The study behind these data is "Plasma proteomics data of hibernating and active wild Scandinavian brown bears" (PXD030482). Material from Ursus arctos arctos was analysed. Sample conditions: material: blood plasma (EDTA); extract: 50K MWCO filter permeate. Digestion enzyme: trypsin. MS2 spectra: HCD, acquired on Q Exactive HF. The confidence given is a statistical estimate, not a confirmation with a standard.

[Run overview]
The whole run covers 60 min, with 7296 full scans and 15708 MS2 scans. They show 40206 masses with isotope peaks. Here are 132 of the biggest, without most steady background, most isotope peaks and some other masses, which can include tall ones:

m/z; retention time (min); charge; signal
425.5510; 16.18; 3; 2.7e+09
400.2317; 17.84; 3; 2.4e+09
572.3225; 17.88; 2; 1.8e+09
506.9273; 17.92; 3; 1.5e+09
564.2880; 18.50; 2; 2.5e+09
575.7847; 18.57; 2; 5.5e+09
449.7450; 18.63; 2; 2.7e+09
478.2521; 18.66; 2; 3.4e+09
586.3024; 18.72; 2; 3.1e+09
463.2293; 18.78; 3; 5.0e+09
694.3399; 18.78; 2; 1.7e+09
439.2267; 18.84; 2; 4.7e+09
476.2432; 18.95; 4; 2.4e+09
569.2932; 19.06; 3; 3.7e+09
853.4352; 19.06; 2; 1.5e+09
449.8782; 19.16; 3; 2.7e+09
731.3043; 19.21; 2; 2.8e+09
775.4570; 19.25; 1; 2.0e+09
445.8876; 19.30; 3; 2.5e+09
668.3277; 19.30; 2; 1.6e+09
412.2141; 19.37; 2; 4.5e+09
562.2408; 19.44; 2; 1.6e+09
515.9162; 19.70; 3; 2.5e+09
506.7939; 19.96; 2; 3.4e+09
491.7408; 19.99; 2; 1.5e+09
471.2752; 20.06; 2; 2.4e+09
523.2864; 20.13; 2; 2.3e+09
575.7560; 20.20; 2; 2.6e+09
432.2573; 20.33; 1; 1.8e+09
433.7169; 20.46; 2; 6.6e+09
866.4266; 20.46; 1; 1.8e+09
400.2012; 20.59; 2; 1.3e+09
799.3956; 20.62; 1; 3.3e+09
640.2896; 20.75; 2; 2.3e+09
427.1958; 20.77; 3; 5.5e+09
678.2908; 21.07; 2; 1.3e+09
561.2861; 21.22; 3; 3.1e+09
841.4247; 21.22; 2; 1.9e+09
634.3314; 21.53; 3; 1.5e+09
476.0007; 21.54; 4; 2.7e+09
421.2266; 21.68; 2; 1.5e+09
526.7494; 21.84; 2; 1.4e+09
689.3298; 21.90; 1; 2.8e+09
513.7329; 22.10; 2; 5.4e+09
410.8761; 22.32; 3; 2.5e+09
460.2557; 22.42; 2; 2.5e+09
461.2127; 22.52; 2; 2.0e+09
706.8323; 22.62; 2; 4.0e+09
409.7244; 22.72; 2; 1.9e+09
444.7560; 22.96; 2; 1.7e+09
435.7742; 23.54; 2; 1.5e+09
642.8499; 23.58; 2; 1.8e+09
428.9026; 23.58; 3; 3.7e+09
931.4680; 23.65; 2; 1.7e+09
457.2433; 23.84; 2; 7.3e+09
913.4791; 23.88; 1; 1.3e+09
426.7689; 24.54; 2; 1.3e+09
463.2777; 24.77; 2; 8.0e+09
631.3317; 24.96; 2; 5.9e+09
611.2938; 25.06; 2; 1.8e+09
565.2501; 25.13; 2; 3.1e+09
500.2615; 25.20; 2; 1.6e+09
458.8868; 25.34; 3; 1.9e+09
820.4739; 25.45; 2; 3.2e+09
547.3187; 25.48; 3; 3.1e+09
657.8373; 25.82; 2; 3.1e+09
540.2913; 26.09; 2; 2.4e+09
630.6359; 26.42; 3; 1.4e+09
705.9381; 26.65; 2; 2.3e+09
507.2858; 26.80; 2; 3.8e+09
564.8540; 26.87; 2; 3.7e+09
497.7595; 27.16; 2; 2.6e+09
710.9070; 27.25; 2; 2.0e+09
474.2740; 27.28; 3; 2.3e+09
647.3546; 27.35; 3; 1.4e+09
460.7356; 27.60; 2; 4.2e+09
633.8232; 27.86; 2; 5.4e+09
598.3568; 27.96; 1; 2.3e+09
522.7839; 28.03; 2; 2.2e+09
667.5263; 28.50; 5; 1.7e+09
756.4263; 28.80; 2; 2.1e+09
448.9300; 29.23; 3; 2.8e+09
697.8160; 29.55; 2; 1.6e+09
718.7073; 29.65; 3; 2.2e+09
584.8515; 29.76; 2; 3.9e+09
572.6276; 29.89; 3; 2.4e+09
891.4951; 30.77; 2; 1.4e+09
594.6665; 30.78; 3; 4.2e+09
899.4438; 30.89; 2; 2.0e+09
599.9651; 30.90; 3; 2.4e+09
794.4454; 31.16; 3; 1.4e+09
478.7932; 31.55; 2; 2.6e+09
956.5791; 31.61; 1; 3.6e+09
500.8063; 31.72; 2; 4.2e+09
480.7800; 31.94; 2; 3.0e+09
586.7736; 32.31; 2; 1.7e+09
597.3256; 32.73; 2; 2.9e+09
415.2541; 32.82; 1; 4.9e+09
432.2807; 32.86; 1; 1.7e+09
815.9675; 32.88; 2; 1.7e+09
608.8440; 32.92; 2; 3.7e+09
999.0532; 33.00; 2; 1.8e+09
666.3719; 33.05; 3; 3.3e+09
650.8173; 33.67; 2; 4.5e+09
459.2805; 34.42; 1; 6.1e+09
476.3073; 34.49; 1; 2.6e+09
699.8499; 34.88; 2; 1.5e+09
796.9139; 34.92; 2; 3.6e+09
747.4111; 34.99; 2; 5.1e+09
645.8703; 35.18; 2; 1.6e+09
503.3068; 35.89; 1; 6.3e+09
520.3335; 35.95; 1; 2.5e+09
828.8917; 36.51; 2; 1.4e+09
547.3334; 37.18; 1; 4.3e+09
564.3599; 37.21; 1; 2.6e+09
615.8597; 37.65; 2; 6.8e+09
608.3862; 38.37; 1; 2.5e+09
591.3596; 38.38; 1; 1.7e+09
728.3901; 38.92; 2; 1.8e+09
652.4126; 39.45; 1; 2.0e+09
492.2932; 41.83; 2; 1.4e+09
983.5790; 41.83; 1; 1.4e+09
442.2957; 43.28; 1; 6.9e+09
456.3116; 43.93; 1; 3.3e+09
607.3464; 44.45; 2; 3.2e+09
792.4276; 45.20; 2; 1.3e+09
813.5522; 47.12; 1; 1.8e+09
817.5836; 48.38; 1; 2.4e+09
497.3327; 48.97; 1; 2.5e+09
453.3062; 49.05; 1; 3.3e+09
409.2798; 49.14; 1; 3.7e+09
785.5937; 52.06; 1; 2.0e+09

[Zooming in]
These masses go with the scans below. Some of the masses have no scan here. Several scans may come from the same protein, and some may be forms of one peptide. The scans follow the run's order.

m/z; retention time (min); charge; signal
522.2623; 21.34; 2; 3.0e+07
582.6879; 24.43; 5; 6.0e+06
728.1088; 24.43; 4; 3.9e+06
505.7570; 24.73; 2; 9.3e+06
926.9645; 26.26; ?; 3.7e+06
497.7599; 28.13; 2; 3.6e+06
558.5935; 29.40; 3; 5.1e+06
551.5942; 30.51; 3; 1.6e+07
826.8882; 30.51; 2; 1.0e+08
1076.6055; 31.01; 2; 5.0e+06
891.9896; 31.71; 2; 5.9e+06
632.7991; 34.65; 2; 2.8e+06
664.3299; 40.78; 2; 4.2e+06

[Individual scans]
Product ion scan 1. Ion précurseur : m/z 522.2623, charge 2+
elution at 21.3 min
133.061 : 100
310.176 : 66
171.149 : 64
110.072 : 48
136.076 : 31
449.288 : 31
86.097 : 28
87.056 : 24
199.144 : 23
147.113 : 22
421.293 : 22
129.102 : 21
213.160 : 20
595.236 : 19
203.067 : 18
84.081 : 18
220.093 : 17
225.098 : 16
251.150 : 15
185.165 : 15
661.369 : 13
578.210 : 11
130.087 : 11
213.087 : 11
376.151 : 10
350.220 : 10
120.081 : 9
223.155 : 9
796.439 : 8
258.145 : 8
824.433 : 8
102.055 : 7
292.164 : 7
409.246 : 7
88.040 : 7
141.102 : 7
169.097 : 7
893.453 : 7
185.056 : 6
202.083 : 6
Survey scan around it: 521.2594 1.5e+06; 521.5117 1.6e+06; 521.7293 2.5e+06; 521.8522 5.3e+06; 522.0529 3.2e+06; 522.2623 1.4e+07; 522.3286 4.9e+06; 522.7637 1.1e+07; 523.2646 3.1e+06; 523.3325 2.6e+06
Ions assigned: 133.061 = y1+ +N, 220.093 = y2+ +S, 595.236 = y5+ +PDY, 199.144 = b2+ +VV, 449.288 = b4+ +LH, 661.369 = b6+ +PD, 824.433 = b7+ +Y, 202.083 = y2-H2O+, 203.067 = y2-NH3+, 578.210 = y5-NH3+, 893.453 = b8-H2O+, 171.149 = a2+, 421.293 = a4+, 796.439 = a7+, 185.165 = internal VL-CO, 213.087 = internal PD, 213.160 = internal VL, 223.155 = internal LH-CO, 251.150 = internal LH, 350.220 = internal VLH, 376.151 = internal PDY, 86.097 = L/I immonium, 87.056 = N immonium, 88.040 = D immonium, 110.072 = H immonium, 136.076 = Y immonium
Top hit: VVLHPDYSN
Conf.: confident, 99%

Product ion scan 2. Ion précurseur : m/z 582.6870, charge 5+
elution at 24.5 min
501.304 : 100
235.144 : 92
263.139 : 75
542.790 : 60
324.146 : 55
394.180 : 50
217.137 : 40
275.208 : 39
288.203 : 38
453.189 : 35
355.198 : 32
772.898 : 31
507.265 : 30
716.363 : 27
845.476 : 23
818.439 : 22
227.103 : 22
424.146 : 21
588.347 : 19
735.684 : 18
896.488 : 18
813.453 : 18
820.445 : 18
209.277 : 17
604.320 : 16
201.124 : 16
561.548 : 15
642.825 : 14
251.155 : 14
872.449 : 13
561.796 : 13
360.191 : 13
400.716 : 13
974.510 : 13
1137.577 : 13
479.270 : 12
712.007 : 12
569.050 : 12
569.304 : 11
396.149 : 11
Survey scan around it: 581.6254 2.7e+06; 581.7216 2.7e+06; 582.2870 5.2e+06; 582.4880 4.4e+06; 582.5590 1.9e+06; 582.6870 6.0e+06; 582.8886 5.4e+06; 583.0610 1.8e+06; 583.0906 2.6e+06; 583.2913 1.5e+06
Ions assigned: 275.208 = y2+ +KK, 501.304 = y4+ +PE, 251.155 = y4++, 845.476 = y8+, 974.510 = y9+ +E, 1137.577 = y10+ +Y, 569.304 = y10++, 712.007 = y18+++, 735.684 = y19+++ +A, 263.139 = b2+ +YV, 394.180 = b3+ +M, 507.265 = b4+ +L, 604.320 = b5+ +P, 235.144 = a2+, 479.270 = a4+, 201.124 = internal TV, 227.103 = internal PE, 355.198 = internal PEK
Top hit: YVMLPVADQDNC[+57.0215]VKHYEGSTVPEKK isolated at M+2
Conf.: likely, 80%
Runners-up: YVMLPVADQDN[+0.9840]C[+57.0215]VKHYEGSTVPEKK isolated at M+1, unlikely, 5%

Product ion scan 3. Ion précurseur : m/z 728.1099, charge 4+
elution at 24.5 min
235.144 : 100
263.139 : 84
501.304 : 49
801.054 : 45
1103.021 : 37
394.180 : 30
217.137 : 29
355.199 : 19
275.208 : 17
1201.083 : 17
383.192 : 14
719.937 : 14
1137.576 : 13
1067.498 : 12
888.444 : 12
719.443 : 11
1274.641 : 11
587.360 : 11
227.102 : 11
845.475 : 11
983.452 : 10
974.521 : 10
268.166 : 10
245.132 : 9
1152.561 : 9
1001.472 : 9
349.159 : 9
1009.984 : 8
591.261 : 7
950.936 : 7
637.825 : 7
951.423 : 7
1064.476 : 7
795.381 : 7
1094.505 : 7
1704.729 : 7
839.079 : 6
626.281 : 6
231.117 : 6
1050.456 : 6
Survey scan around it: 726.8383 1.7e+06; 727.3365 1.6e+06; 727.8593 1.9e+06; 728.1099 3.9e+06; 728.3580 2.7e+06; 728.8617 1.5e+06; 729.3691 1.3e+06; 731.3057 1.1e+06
Ions assigned: 275.208 = y2+ +KK, 501.304 = y4+ +PE, 845.475 = y8+, 974.521 = y9+ +E, 1137.576 = y10+ +Y, 1274.641 = y11+ +H, 637.825 = y11++, 888.444 = y15++, 1009.984 = y17++ +QD, 1067.498 = y18++ +D, 1103.021 = y19++ +A, 1152.561 = y20++ +V, 1201.083 = y21++ +P, 801.054 = y21+++, 263.139 = b2+ +YV, 394.180 = b3+ +M, 1001.472 = y17-NH3++, 1094.505 = y19-NH3++, 245.132 = b2-H2O+, 235.144 = a2+, 227.102 = internal PE, 231.117 = internal VM, 268.166 = internal PVA, 355.199 = internal PEK, 383.192 = internal PVAD, 626.281 = internal PVADQD
Top hit: YVMLPVADQDNC[+57.0215]VKHYEGSTVPEKK isolated at M+2
Conf.: confident, 99%

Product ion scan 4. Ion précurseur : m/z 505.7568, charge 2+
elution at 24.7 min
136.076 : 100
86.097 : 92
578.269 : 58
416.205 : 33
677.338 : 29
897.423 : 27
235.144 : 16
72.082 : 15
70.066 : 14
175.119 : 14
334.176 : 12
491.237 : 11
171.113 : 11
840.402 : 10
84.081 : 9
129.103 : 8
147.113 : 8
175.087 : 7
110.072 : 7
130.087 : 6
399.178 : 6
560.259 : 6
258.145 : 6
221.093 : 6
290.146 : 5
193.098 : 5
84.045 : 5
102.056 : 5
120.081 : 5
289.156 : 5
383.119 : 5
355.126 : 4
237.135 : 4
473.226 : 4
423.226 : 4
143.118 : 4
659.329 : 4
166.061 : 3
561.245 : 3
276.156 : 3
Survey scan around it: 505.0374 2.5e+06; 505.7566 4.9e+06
Ions assigned: 175.119 = y1+ +R, 491.237 = y4+ +GW[+15.9949]G, 578.269 = y5+ +S, 677.338 = y6+ +V, 840.402 = y7+ +Y, 897.423 = y8+ +G, 171.113 = b2+ +IG, 334.176 = b3+ +Y, 416.205 = y3-H2O+, 473.226 = y4-H2O+, 560.259 = y5-H2O+, 561.245 = y5-NH3+, 659.329 = y6-H2O+, 143.118 = a2+, 193.098 = internal GY-CO, 221.093 = internal GY, 72.082 = V immonium, 86.097 = L/I immonium, 136.076 = Y immonium
Top hit: IGYVSGW[+15.9949]GR
Conf.: likely, 70%

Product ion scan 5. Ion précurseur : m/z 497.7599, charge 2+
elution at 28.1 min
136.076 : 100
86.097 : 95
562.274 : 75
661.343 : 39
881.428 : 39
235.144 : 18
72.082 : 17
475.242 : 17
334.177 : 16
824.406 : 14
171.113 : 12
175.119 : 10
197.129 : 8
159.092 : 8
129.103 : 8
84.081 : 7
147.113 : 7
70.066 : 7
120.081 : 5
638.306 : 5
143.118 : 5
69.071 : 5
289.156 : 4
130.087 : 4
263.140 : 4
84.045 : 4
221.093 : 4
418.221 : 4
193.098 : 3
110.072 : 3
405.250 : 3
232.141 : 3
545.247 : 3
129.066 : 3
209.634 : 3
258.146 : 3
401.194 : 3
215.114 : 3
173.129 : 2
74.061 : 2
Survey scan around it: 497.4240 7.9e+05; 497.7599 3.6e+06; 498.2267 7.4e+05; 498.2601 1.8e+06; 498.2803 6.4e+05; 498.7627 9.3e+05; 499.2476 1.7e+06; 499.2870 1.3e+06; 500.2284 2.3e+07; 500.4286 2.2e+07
Ions assigned: 175.119 = y1+ +R, 232.141 = y2+ +G, 418.221 = y3+ +W, 475.242 = y4+ +G, 562.274 = y5+ +S, 661.343 = y6+ +V, 824.406 = y7+ +Y, 881.428 = y8+ +G, 171.113 = b2+ +IG, 334.177 = b3+ +Y, 215.114 = y2-NH3+, 401.194 = y3-NH3+, 545.247 = y5-NH3+, 143.118 = a2+, 193.098 = internal GY-CO, 221.093 = internal GY, 235.144 = internal YV-CO, 263.140 = internal YV, 72.082 = V immonium, 86.097 = L/I immonium, 136.076 = Y immonium, 159.092 = W immonium
Top hit: IGYVSGWGR
Conf.: confident, 99%

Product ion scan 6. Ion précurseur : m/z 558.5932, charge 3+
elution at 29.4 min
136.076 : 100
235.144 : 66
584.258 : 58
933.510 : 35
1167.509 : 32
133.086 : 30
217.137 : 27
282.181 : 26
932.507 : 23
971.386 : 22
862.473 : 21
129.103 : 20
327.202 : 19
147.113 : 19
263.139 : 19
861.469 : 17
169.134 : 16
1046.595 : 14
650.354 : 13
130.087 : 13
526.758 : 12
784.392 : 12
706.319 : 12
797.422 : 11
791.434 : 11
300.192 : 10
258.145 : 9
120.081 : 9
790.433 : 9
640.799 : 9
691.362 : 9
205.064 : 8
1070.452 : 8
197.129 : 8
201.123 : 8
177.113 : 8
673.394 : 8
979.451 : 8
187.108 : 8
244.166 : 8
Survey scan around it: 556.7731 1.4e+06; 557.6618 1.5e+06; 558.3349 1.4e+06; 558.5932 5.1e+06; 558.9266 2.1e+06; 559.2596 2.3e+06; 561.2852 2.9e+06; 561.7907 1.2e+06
Ions assigned: 147.113 = y1+ +K, 971.386 = y8+, 1070.452 = y9+ +V, 1167.509 = y10+ +P, 584.258 = y10++, 640.799 = y11++ +L, 706.319 = y12++ +M, 263.139 = b2+ +YV, 129.103 = y1-H2O+, 130.087 = y1-NH3+, 235.144 = a2+, 169.134 = internal PV-CO, 197.129 = internal PV, 136.076 = Y immonium
Top hit: YVMLPVADQDNC[+57.0215]VK and a sodium ion in place of a proton (+21.982 Da), position not fixed by the fragments
Conf.: possible, 40%

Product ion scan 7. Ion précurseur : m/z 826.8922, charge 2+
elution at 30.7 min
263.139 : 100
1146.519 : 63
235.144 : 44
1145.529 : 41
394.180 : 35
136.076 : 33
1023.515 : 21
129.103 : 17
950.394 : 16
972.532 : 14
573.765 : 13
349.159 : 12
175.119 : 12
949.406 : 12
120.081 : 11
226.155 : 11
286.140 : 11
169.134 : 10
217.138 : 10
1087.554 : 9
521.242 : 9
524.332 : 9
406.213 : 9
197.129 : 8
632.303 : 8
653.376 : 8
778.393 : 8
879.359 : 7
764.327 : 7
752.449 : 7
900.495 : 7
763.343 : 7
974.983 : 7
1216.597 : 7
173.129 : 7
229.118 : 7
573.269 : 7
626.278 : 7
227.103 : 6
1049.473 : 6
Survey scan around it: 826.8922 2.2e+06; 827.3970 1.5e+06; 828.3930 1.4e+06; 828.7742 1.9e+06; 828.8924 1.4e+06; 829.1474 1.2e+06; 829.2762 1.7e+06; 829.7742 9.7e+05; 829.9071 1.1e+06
Ions assigned: 406.213 = y3+ +C[+57.0215]VK, 521.242 = y4+ +N[+0.9840], 764.327 = y6+ +QD, 879.359 = y7+ +D, 950.394 = y8+ +A, 1049.473 = y9+ +V, 1146.519 = y10+ +P, 573.765 = y10++, 263.139 = b2+ +YV, 394.180 = b3+ +M, 129.103 = y1-H2O+, 235.144 = a2+, 169.134 = internal PV-CO, 197.129 = internal PV, 286.140 = internal VAD, 626.278 = internal PVADQD, 136.076 = Y immonium
Top hit: YVMLPVADQDN[+0.9840]C[+57.0215]VK
Conf.: probable, 90%

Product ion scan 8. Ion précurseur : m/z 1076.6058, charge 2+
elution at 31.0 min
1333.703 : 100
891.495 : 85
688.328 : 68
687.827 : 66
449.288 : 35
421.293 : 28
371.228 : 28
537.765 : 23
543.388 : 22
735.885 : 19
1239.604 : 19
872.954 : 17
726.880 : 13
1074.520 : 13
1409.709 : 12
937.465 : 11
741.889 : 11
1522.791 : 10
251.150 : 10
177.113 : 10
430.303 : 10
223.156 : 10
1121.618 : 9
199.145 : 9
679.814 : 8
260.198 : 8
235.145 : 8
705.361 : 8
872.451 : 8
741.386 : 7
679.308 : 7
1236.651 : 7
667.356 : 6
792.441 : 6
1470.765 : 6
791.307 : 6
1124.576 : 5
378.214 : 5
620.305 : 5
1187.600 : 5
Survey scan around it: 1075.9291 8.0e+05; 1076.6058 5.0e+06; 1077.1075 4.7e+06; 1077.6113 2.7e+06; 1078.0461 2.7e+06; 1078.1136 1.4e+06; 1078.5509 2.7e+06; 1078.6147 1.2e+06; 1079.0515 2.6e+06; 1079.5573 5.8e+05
Ions assigned: 260.198 = y2+ +IK, 430.303 = y4+ +GL, 543.388 = y5+ +I, 1121.618 = y10+, 1236.651 = y11+ +D, 1333.703 = y12+ +P, 667.356 = y12++, 1470.765 = y13+ +H, 735.885 = y13++, 891.495 = y16++ +VVL, 371.228 = b3+ +IEK, 726.880 = y13-H2O++, 199.145 = internal VV, 223.156 = internal LH-CO, 251.150 = internal LH, 449.288 = internal VVLH
Top hit: IEKVVLHPDYSNVDIGLIK
Conf.: probable, 90%

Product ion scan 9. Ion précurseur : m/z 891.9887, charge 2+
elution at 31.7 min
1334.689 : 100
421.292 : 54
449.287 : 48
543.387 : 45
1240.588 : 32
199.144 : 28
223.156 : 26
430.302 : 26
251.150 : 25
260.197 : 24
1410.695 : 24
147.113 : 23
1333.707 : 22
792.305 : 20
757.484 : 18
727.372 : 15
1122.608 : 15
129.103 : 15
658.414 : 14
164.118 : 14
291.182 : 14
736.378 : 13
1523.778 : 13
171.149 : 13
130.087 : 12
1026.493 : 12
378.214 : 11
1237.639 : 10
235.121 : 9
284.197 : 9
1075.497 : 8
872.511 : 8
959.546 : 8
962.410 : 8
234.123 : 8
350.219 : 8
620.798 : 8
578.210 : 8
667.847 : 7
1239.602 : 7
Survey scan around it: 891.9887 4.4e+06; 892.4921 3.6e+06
Relative to scan 8, the neutral mass is about 369.23 Da lighter. The peaks in common include that scan's y2+, y4+ and y5+.
Ions assigned: 147.113 = y1+ +K, 260.197 = y2+ +I, 430.302 = y4+ +GL, 543.387 = y5+ +I, 658.414 = y6+ +D, 757.484 = y7+ +V, 872.511 = y8+ +N[+0.9840], 959.546 = y9+ +S, 1122.608 = y10+ +Y, 1237.639 = y11+ +D, 1334.689 = y12+ +P, 667.847 = y12++, 736.378 = y13++ +H, 199.144 = b2+ +VV, 449.287 = b4+ +LH, 1026.493 = b9+, 1240.588 = b11+ +VD, 620.798 = b11++, 1410.695 = b13+ +IG, 1523.778 = b14+ +L, 129.103 = y1-H2O+, 130.087 = y1-NH3+, 727.372 = y13-H2O++, 171.149 = a2+, 421.292 = a4+, 223.156 = internal LH-CO, 235.121 = internal HP, 251.150 = internal LH, 284.197 = internal IGL, 350.219 = internal VLH, 578.210 = internal PDYSN[+0.9840]
Top hit: VVLHPDYSN[+0.9840]VDIGLIK
Conf.: confident, 99%

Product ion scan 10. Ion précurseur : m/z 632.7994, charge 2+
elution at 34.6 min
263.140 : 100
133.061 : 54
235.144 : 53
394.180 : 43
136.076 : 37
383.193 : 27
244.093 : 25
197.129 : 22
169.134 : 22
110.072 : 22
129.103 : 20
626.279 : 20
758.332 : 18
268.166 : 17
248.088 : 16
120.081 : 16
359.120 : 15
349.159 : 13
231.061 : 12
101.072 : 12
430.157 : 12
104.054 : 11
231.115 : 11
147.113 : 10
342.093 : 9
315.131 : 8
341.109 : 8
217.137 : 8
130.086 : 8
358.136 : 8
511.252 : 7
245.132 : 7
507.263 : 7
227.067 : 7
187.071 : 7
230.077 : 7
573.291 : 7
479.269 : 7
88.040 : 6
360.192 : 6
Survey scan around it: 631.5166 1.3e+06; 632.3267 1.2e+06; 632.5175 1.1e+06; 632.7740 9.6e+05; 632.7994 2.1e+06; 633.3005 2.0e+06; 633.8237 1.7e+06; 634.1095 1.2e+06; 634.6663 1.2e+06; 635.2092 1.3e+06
Against scan 7, this peptide measures about 388.19 Da lighter. The peaks in common include that scan's b2+ and b3+. Shifted by that mass: that scan's y4+ to 133.061 (y1+ here), y10+ to 758.332 (y7+ here).
Ions assigned: 133.061 = y1+ +N, 248.088 = y2+ +D, 758.332 = y7+, 263.140 = b2+ +YV, 394.180 = b3+ +M, 507.263 = b4+ +L, 230.077 = y2-H2O+, 231.061 = y2-NH3+, 358.136 = y3-H2O+, 359.120 = y3-NH3+, 245.132 = b2-H2O+, 235.144 = a2+, 479.269 = a4+, 169.134 = internal PV-CO, 187.071 = internal AD, 197.129 = internal PV, 231.115 = internal VM, 244.093 = internal DQ, 268.166 = internal PVA, 315.131 = internal ADQ, 383.193 = internal PVAD, 430.157 = internal ADQD, 511.252 = internal PVADQ, 626.279 = internal PVADQD, 88.040 = D immonium, 101.072 = Q immonium, 104.054 = M immonium, 136.076 = Y immonium
Top hit: YVMLPVADQDN
Conf.: confident, 99%

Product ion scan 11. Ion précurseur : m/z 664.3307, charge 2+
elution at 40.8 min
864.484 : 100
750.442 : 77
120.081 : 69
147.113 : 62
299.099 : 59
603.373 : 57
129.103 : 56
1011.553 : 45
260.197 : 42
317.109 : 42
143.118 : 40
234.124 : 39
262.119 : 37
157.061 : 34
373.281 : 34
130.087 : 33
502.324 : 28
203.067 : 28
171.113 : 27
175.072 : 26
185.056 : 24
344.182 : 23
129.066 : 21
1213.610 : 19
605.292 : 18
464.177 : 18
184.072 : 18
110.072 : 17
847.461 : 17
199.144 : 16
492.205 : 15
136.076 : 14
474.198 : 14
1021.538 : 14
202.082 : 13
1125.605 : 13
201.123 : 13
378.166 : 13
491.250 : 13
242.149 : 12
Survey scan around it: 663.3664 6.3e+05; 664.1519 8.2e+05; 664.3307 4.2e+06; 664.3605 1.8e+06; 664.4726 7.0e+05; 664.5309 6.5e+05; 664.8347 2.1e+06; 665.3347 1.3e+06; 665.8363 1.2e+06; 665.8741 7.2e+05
Ions assigned: 147.113 = y1+ +K, 260.197 = y2+ +L, 373.281 = y3+ +L, 502.324 = y4+ +E, 603.373 = y5+ +T, 750.442 = y6+ +F, 864.484 = y7+ +N, 1011.553 = y8+ +F, 1213.610 = y10+ +SN[+0.9840], 202.082 = b2+ +NS, 317.109 = b3+ +N[+0.9840], 464.177 = b4+ +F, 129.103 = y1-H2O+, 130.087 = y1-NH3+, 847.461 = y7-NH3+, 184.072 = b2-H2O+, 185.056 = b2-NH3+, 299.099 = b3-H2O+, 175.072 = internal SN[+0.9840]-CO, 203.067 = internal SN[+0.9840], 234.124 = internal FN-CO, 262.119 = internal FN, 344.182 = internal TEL, 378.166 = internal FTE, 491.250 = internal FTEL, 120.081 = F immonium
Top hit: NSN[+0.9840]FNFTELLK
Conf.: possible, 55%
Runners-up: N[+0.9840]SNFNFTELLK, possible, 40%

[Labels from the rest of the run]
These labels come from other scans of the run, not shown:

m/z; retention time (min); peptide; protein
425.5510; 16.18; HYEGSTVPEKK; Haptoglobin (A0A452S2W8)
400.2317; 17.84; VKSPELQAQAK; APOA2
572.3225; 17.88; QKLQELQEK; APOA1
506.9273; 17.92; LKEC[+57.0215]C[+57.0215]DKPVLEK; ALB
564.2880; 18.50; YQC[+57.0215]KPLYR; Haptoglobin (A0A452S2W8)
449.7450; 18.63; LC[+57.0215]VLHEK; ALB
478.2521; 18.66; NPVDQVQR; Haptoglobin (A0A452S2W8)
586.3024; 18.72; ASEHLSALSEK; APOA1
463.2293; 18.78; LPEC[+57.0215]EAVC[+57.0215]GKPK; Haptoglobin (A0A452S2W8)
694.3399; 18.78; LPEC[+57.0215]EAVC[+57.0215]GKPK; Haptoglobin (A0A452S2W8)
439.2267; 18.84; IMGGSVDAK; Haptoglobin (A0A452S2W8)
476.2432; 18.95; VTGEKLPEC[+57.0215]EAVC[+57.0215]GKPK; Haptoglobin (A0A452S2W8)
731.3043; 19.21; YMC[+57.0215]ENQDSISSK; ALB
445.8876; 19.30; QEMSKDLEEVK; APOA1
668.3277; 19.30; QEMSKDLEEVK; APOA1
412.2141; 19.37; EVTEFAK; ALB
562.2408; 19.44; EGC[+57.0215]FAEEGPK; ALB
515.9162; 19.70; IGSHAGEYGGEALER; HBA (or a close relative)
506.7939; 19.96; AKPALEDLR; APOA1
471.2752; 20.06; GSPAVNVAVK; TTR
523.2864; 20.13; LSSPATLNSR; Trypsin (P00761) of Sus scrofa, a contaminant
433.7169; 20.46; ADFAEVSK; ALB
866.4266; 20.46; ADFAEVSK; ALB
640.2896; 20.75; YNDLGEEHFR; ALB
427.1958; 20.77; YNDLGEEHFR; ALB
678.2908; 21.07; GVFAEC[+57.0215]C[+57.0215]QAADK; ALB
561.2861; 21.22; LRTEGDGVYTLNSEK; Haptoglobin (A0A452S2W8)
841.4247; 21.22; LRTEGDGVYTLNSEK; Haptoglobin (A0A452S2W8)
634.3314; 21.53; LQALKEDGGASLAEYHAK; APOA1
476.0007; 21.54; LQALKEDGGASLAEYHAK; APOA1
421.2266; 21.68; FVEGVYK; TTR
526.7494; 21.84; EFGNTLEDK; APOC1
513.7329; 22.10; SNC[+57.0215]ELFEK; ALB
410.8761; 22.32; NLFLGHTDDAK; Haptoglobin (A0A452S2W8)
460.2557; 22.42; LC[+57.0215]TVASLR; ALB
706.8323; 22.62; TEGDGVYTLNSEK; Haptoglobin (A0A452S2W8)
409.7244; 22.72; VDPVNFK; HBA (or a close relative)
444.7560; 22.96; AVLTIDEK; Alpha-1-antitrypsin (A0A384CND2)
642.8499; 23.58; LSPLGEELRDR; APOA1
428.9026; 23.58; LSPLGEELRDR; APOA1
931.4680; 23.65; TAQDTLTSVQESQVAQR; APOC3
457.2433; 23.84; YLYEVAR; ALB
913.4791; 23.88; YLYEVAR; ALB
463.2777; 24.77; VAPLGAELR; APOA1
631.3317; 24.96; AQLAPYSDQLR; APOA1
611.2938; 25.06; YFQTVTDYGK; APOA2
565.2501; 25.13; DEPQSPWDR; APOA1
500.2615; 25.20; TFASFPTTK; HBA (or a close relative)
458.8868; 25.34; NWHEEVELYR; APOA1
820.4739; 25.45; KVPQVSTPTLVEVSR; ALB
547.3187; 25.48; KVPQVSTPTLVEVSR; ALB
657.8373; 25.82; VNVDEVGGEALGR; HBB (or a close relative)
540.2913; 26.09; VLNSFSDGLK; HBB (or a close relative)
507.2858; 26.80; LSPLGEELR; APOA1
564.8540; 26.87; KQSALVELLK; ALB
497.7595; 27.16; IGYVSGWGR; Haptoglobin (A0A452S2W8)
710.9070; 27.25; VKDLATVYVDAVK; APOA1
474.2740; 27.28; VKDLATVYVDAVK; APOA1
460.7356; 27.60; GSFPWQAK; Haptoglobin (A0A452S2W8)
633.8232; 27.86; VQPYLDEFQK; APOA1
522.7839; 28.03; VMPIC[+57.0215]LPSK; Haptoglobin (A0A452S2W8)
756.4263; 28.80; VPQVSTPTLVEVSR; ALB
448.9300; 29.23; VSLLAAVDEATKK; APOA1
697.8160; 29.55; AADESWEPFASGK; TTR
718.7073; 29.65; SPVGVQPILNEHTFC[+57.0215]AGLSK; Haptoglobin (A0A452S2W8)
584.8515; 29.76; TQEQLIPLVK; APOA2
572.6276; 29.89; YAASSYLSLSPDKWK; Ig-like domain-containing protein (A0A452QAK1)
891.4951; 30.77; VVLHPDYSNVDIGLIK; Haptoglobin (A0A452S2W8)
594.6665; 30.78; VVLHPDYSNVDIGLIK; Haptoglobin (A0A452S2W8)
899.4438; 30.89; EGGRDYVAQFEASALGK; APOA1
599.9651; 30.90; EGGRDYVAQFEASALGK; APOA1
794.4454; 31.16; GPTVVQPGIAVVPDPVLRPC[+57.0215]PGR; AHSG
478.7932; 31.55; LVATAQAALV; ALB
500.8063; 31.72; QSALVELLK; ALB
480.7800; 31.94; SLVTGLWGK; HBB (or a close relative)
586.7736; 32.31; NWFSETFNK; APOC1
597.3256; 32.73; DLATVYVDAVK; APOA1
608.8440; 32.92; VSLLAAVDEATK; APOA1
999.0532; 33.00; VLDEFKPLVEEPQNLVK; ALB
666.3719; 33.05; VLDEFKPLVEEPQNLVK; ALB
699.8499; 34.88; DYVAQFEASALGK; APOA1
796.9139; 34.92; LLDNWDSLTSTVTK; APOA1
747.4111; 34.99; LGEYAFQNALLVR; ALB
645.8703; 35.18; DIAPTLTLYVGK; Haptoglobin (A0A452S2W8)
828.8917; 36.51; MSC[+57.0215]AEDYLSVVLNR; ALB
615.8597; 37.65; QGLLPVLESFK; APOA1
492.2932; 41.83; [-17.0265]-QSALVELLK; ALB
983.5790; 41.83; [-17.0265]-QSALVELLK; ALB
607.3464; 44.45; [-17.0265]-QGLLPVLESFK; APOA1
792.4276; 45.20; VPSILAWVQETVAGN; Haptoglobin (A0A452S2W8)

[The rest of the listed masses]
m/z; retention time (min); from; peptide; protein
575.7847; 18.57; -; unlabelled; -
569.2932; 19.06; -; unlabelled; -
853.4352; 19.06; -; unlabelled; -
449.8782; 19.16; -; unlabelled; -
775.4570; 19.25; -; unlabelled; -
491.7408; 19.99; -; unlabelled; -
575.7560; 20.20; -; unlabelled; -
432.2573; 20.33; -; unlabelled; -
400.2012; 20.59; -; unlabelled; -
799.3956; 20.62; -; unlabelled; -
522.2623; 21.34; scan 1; VVLHPDYSN; Haptoglobin (A0A452S2W8)
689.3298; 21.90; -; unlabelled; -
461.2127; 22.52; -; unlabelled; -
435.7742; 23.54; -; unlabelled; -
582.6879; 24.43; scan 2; YVMLPVADQDNC[+57.0215]VKHYEGSTVPEKK isolated at M+2 (uncertain); Haptoglobin (A0A452S2W8)
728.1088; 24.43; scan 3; YVMLPVADQDNC[+57.0215]VKHYEGSTVPEKK isolated at M+2; Haptoglobin (A0A452S2W8)
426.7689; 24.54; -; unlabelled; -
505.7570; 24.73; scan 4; IGYVSGW[+15.9949]GR (uncertain); Haptoglobin (A0A452S2W8), if the peptide is right
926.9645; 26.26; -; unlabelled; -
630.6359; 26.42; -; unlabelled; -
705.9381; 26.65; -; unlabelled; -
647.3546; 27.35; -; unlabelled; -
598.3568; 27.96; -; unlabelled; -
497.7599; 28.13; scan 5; IGYVSGWGR; Haptoglobin (A0A452S2W8)
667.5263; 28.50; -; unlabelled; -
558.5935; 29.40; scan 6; YVMLPVADQDNC[+57.0215]VK + a sodium ion in place of a proton (+21.982 Da) (site open) (only a guess); Haptoglobin (A0A452S2W8), if the peptide is right
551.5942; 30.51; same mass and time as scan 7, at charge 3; YVMLPVADQDN[+0.9840]C[+57.0215]VK; Haptoglobin (A0A452S2W8)
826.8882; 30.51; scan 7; YVMLPVADQDN[+0.9840]C[+57.0215]VK; Haptoglobin (A0A452S2W8)
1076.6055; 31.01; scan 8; IEKVVLHPDYSNVDIGLIK; Haptoglobin (A0A452S2W8)
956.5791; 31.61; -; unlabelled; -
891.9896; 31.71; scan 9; VVLHPDYSN[+0.9840]VDIGLIK; Haptoglobin (A0A452S2W8)
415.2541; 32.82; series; probably an ethoxylated polymer, in a series with steps of C2H4O; -
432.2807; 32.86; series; probably an ethoxylated polymer, in a series with steps of C2H4O; -
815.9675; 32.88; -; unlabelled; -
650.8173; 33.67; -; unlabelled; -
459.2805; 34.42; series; probably an ethoxylated polymer, in a series with steps of C2H4O; -
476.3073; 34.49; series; probably an ethoxylated polymer, in a series with steps of C2H4O; -
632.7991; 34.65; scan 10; YVMLPVADQDN; Haptoglobin (A0A452S2W8)
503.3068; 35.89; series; probably an ethoxylated polymer, in a series with steps of C2H4O; -
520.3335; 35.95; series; probably an ethoxylated polymer, in a series with steps of C2H4O; -
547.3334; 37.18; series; probably an ethoxylated polymer, in a series with steps of C2H4O; -
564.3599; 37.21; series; probably an ethoxylated polymer, in a series with steps of C2H4O; -
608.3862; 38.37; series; probably an ethoxylated polymer, in a series with steps of C2H4O; -
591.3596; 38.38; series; probably an ethoxylated polymer, in a series with steps of C2H4O; -
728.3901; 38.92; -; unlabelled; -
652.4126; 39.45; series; probably an ethoxylated polymer, in a series with steps of C2H4O; -
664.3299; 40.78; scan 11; NSN[+0.9840]FNFTELLK (site uncertain); Haptoglobin (A0A452S2W8)
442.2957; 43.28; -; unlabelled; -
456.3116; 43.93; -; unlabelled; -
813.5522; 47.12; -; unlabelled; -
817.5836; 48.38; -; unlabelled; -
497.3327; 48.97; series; probably an ethoxylated polymer, in a series with steps of C2H4O; -
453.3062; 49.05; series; probably an ethoxylated polymer, in a series with steps of C2H4O; -
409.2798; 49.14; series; probably an ethoxylated polymer, in a series with steps of C2H4O; -
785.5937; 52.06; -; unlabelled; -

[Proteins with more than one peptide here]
- Scans 1, 2, 3, 5, 7, 8, 9, 10 and 11: 8 peptides of Haptoglobin (A0A452S2W8, Ursus americanus). These scans cover residues 173-191 and 218-262 of its 346 residues. Scans 4 and 6 may belong here too.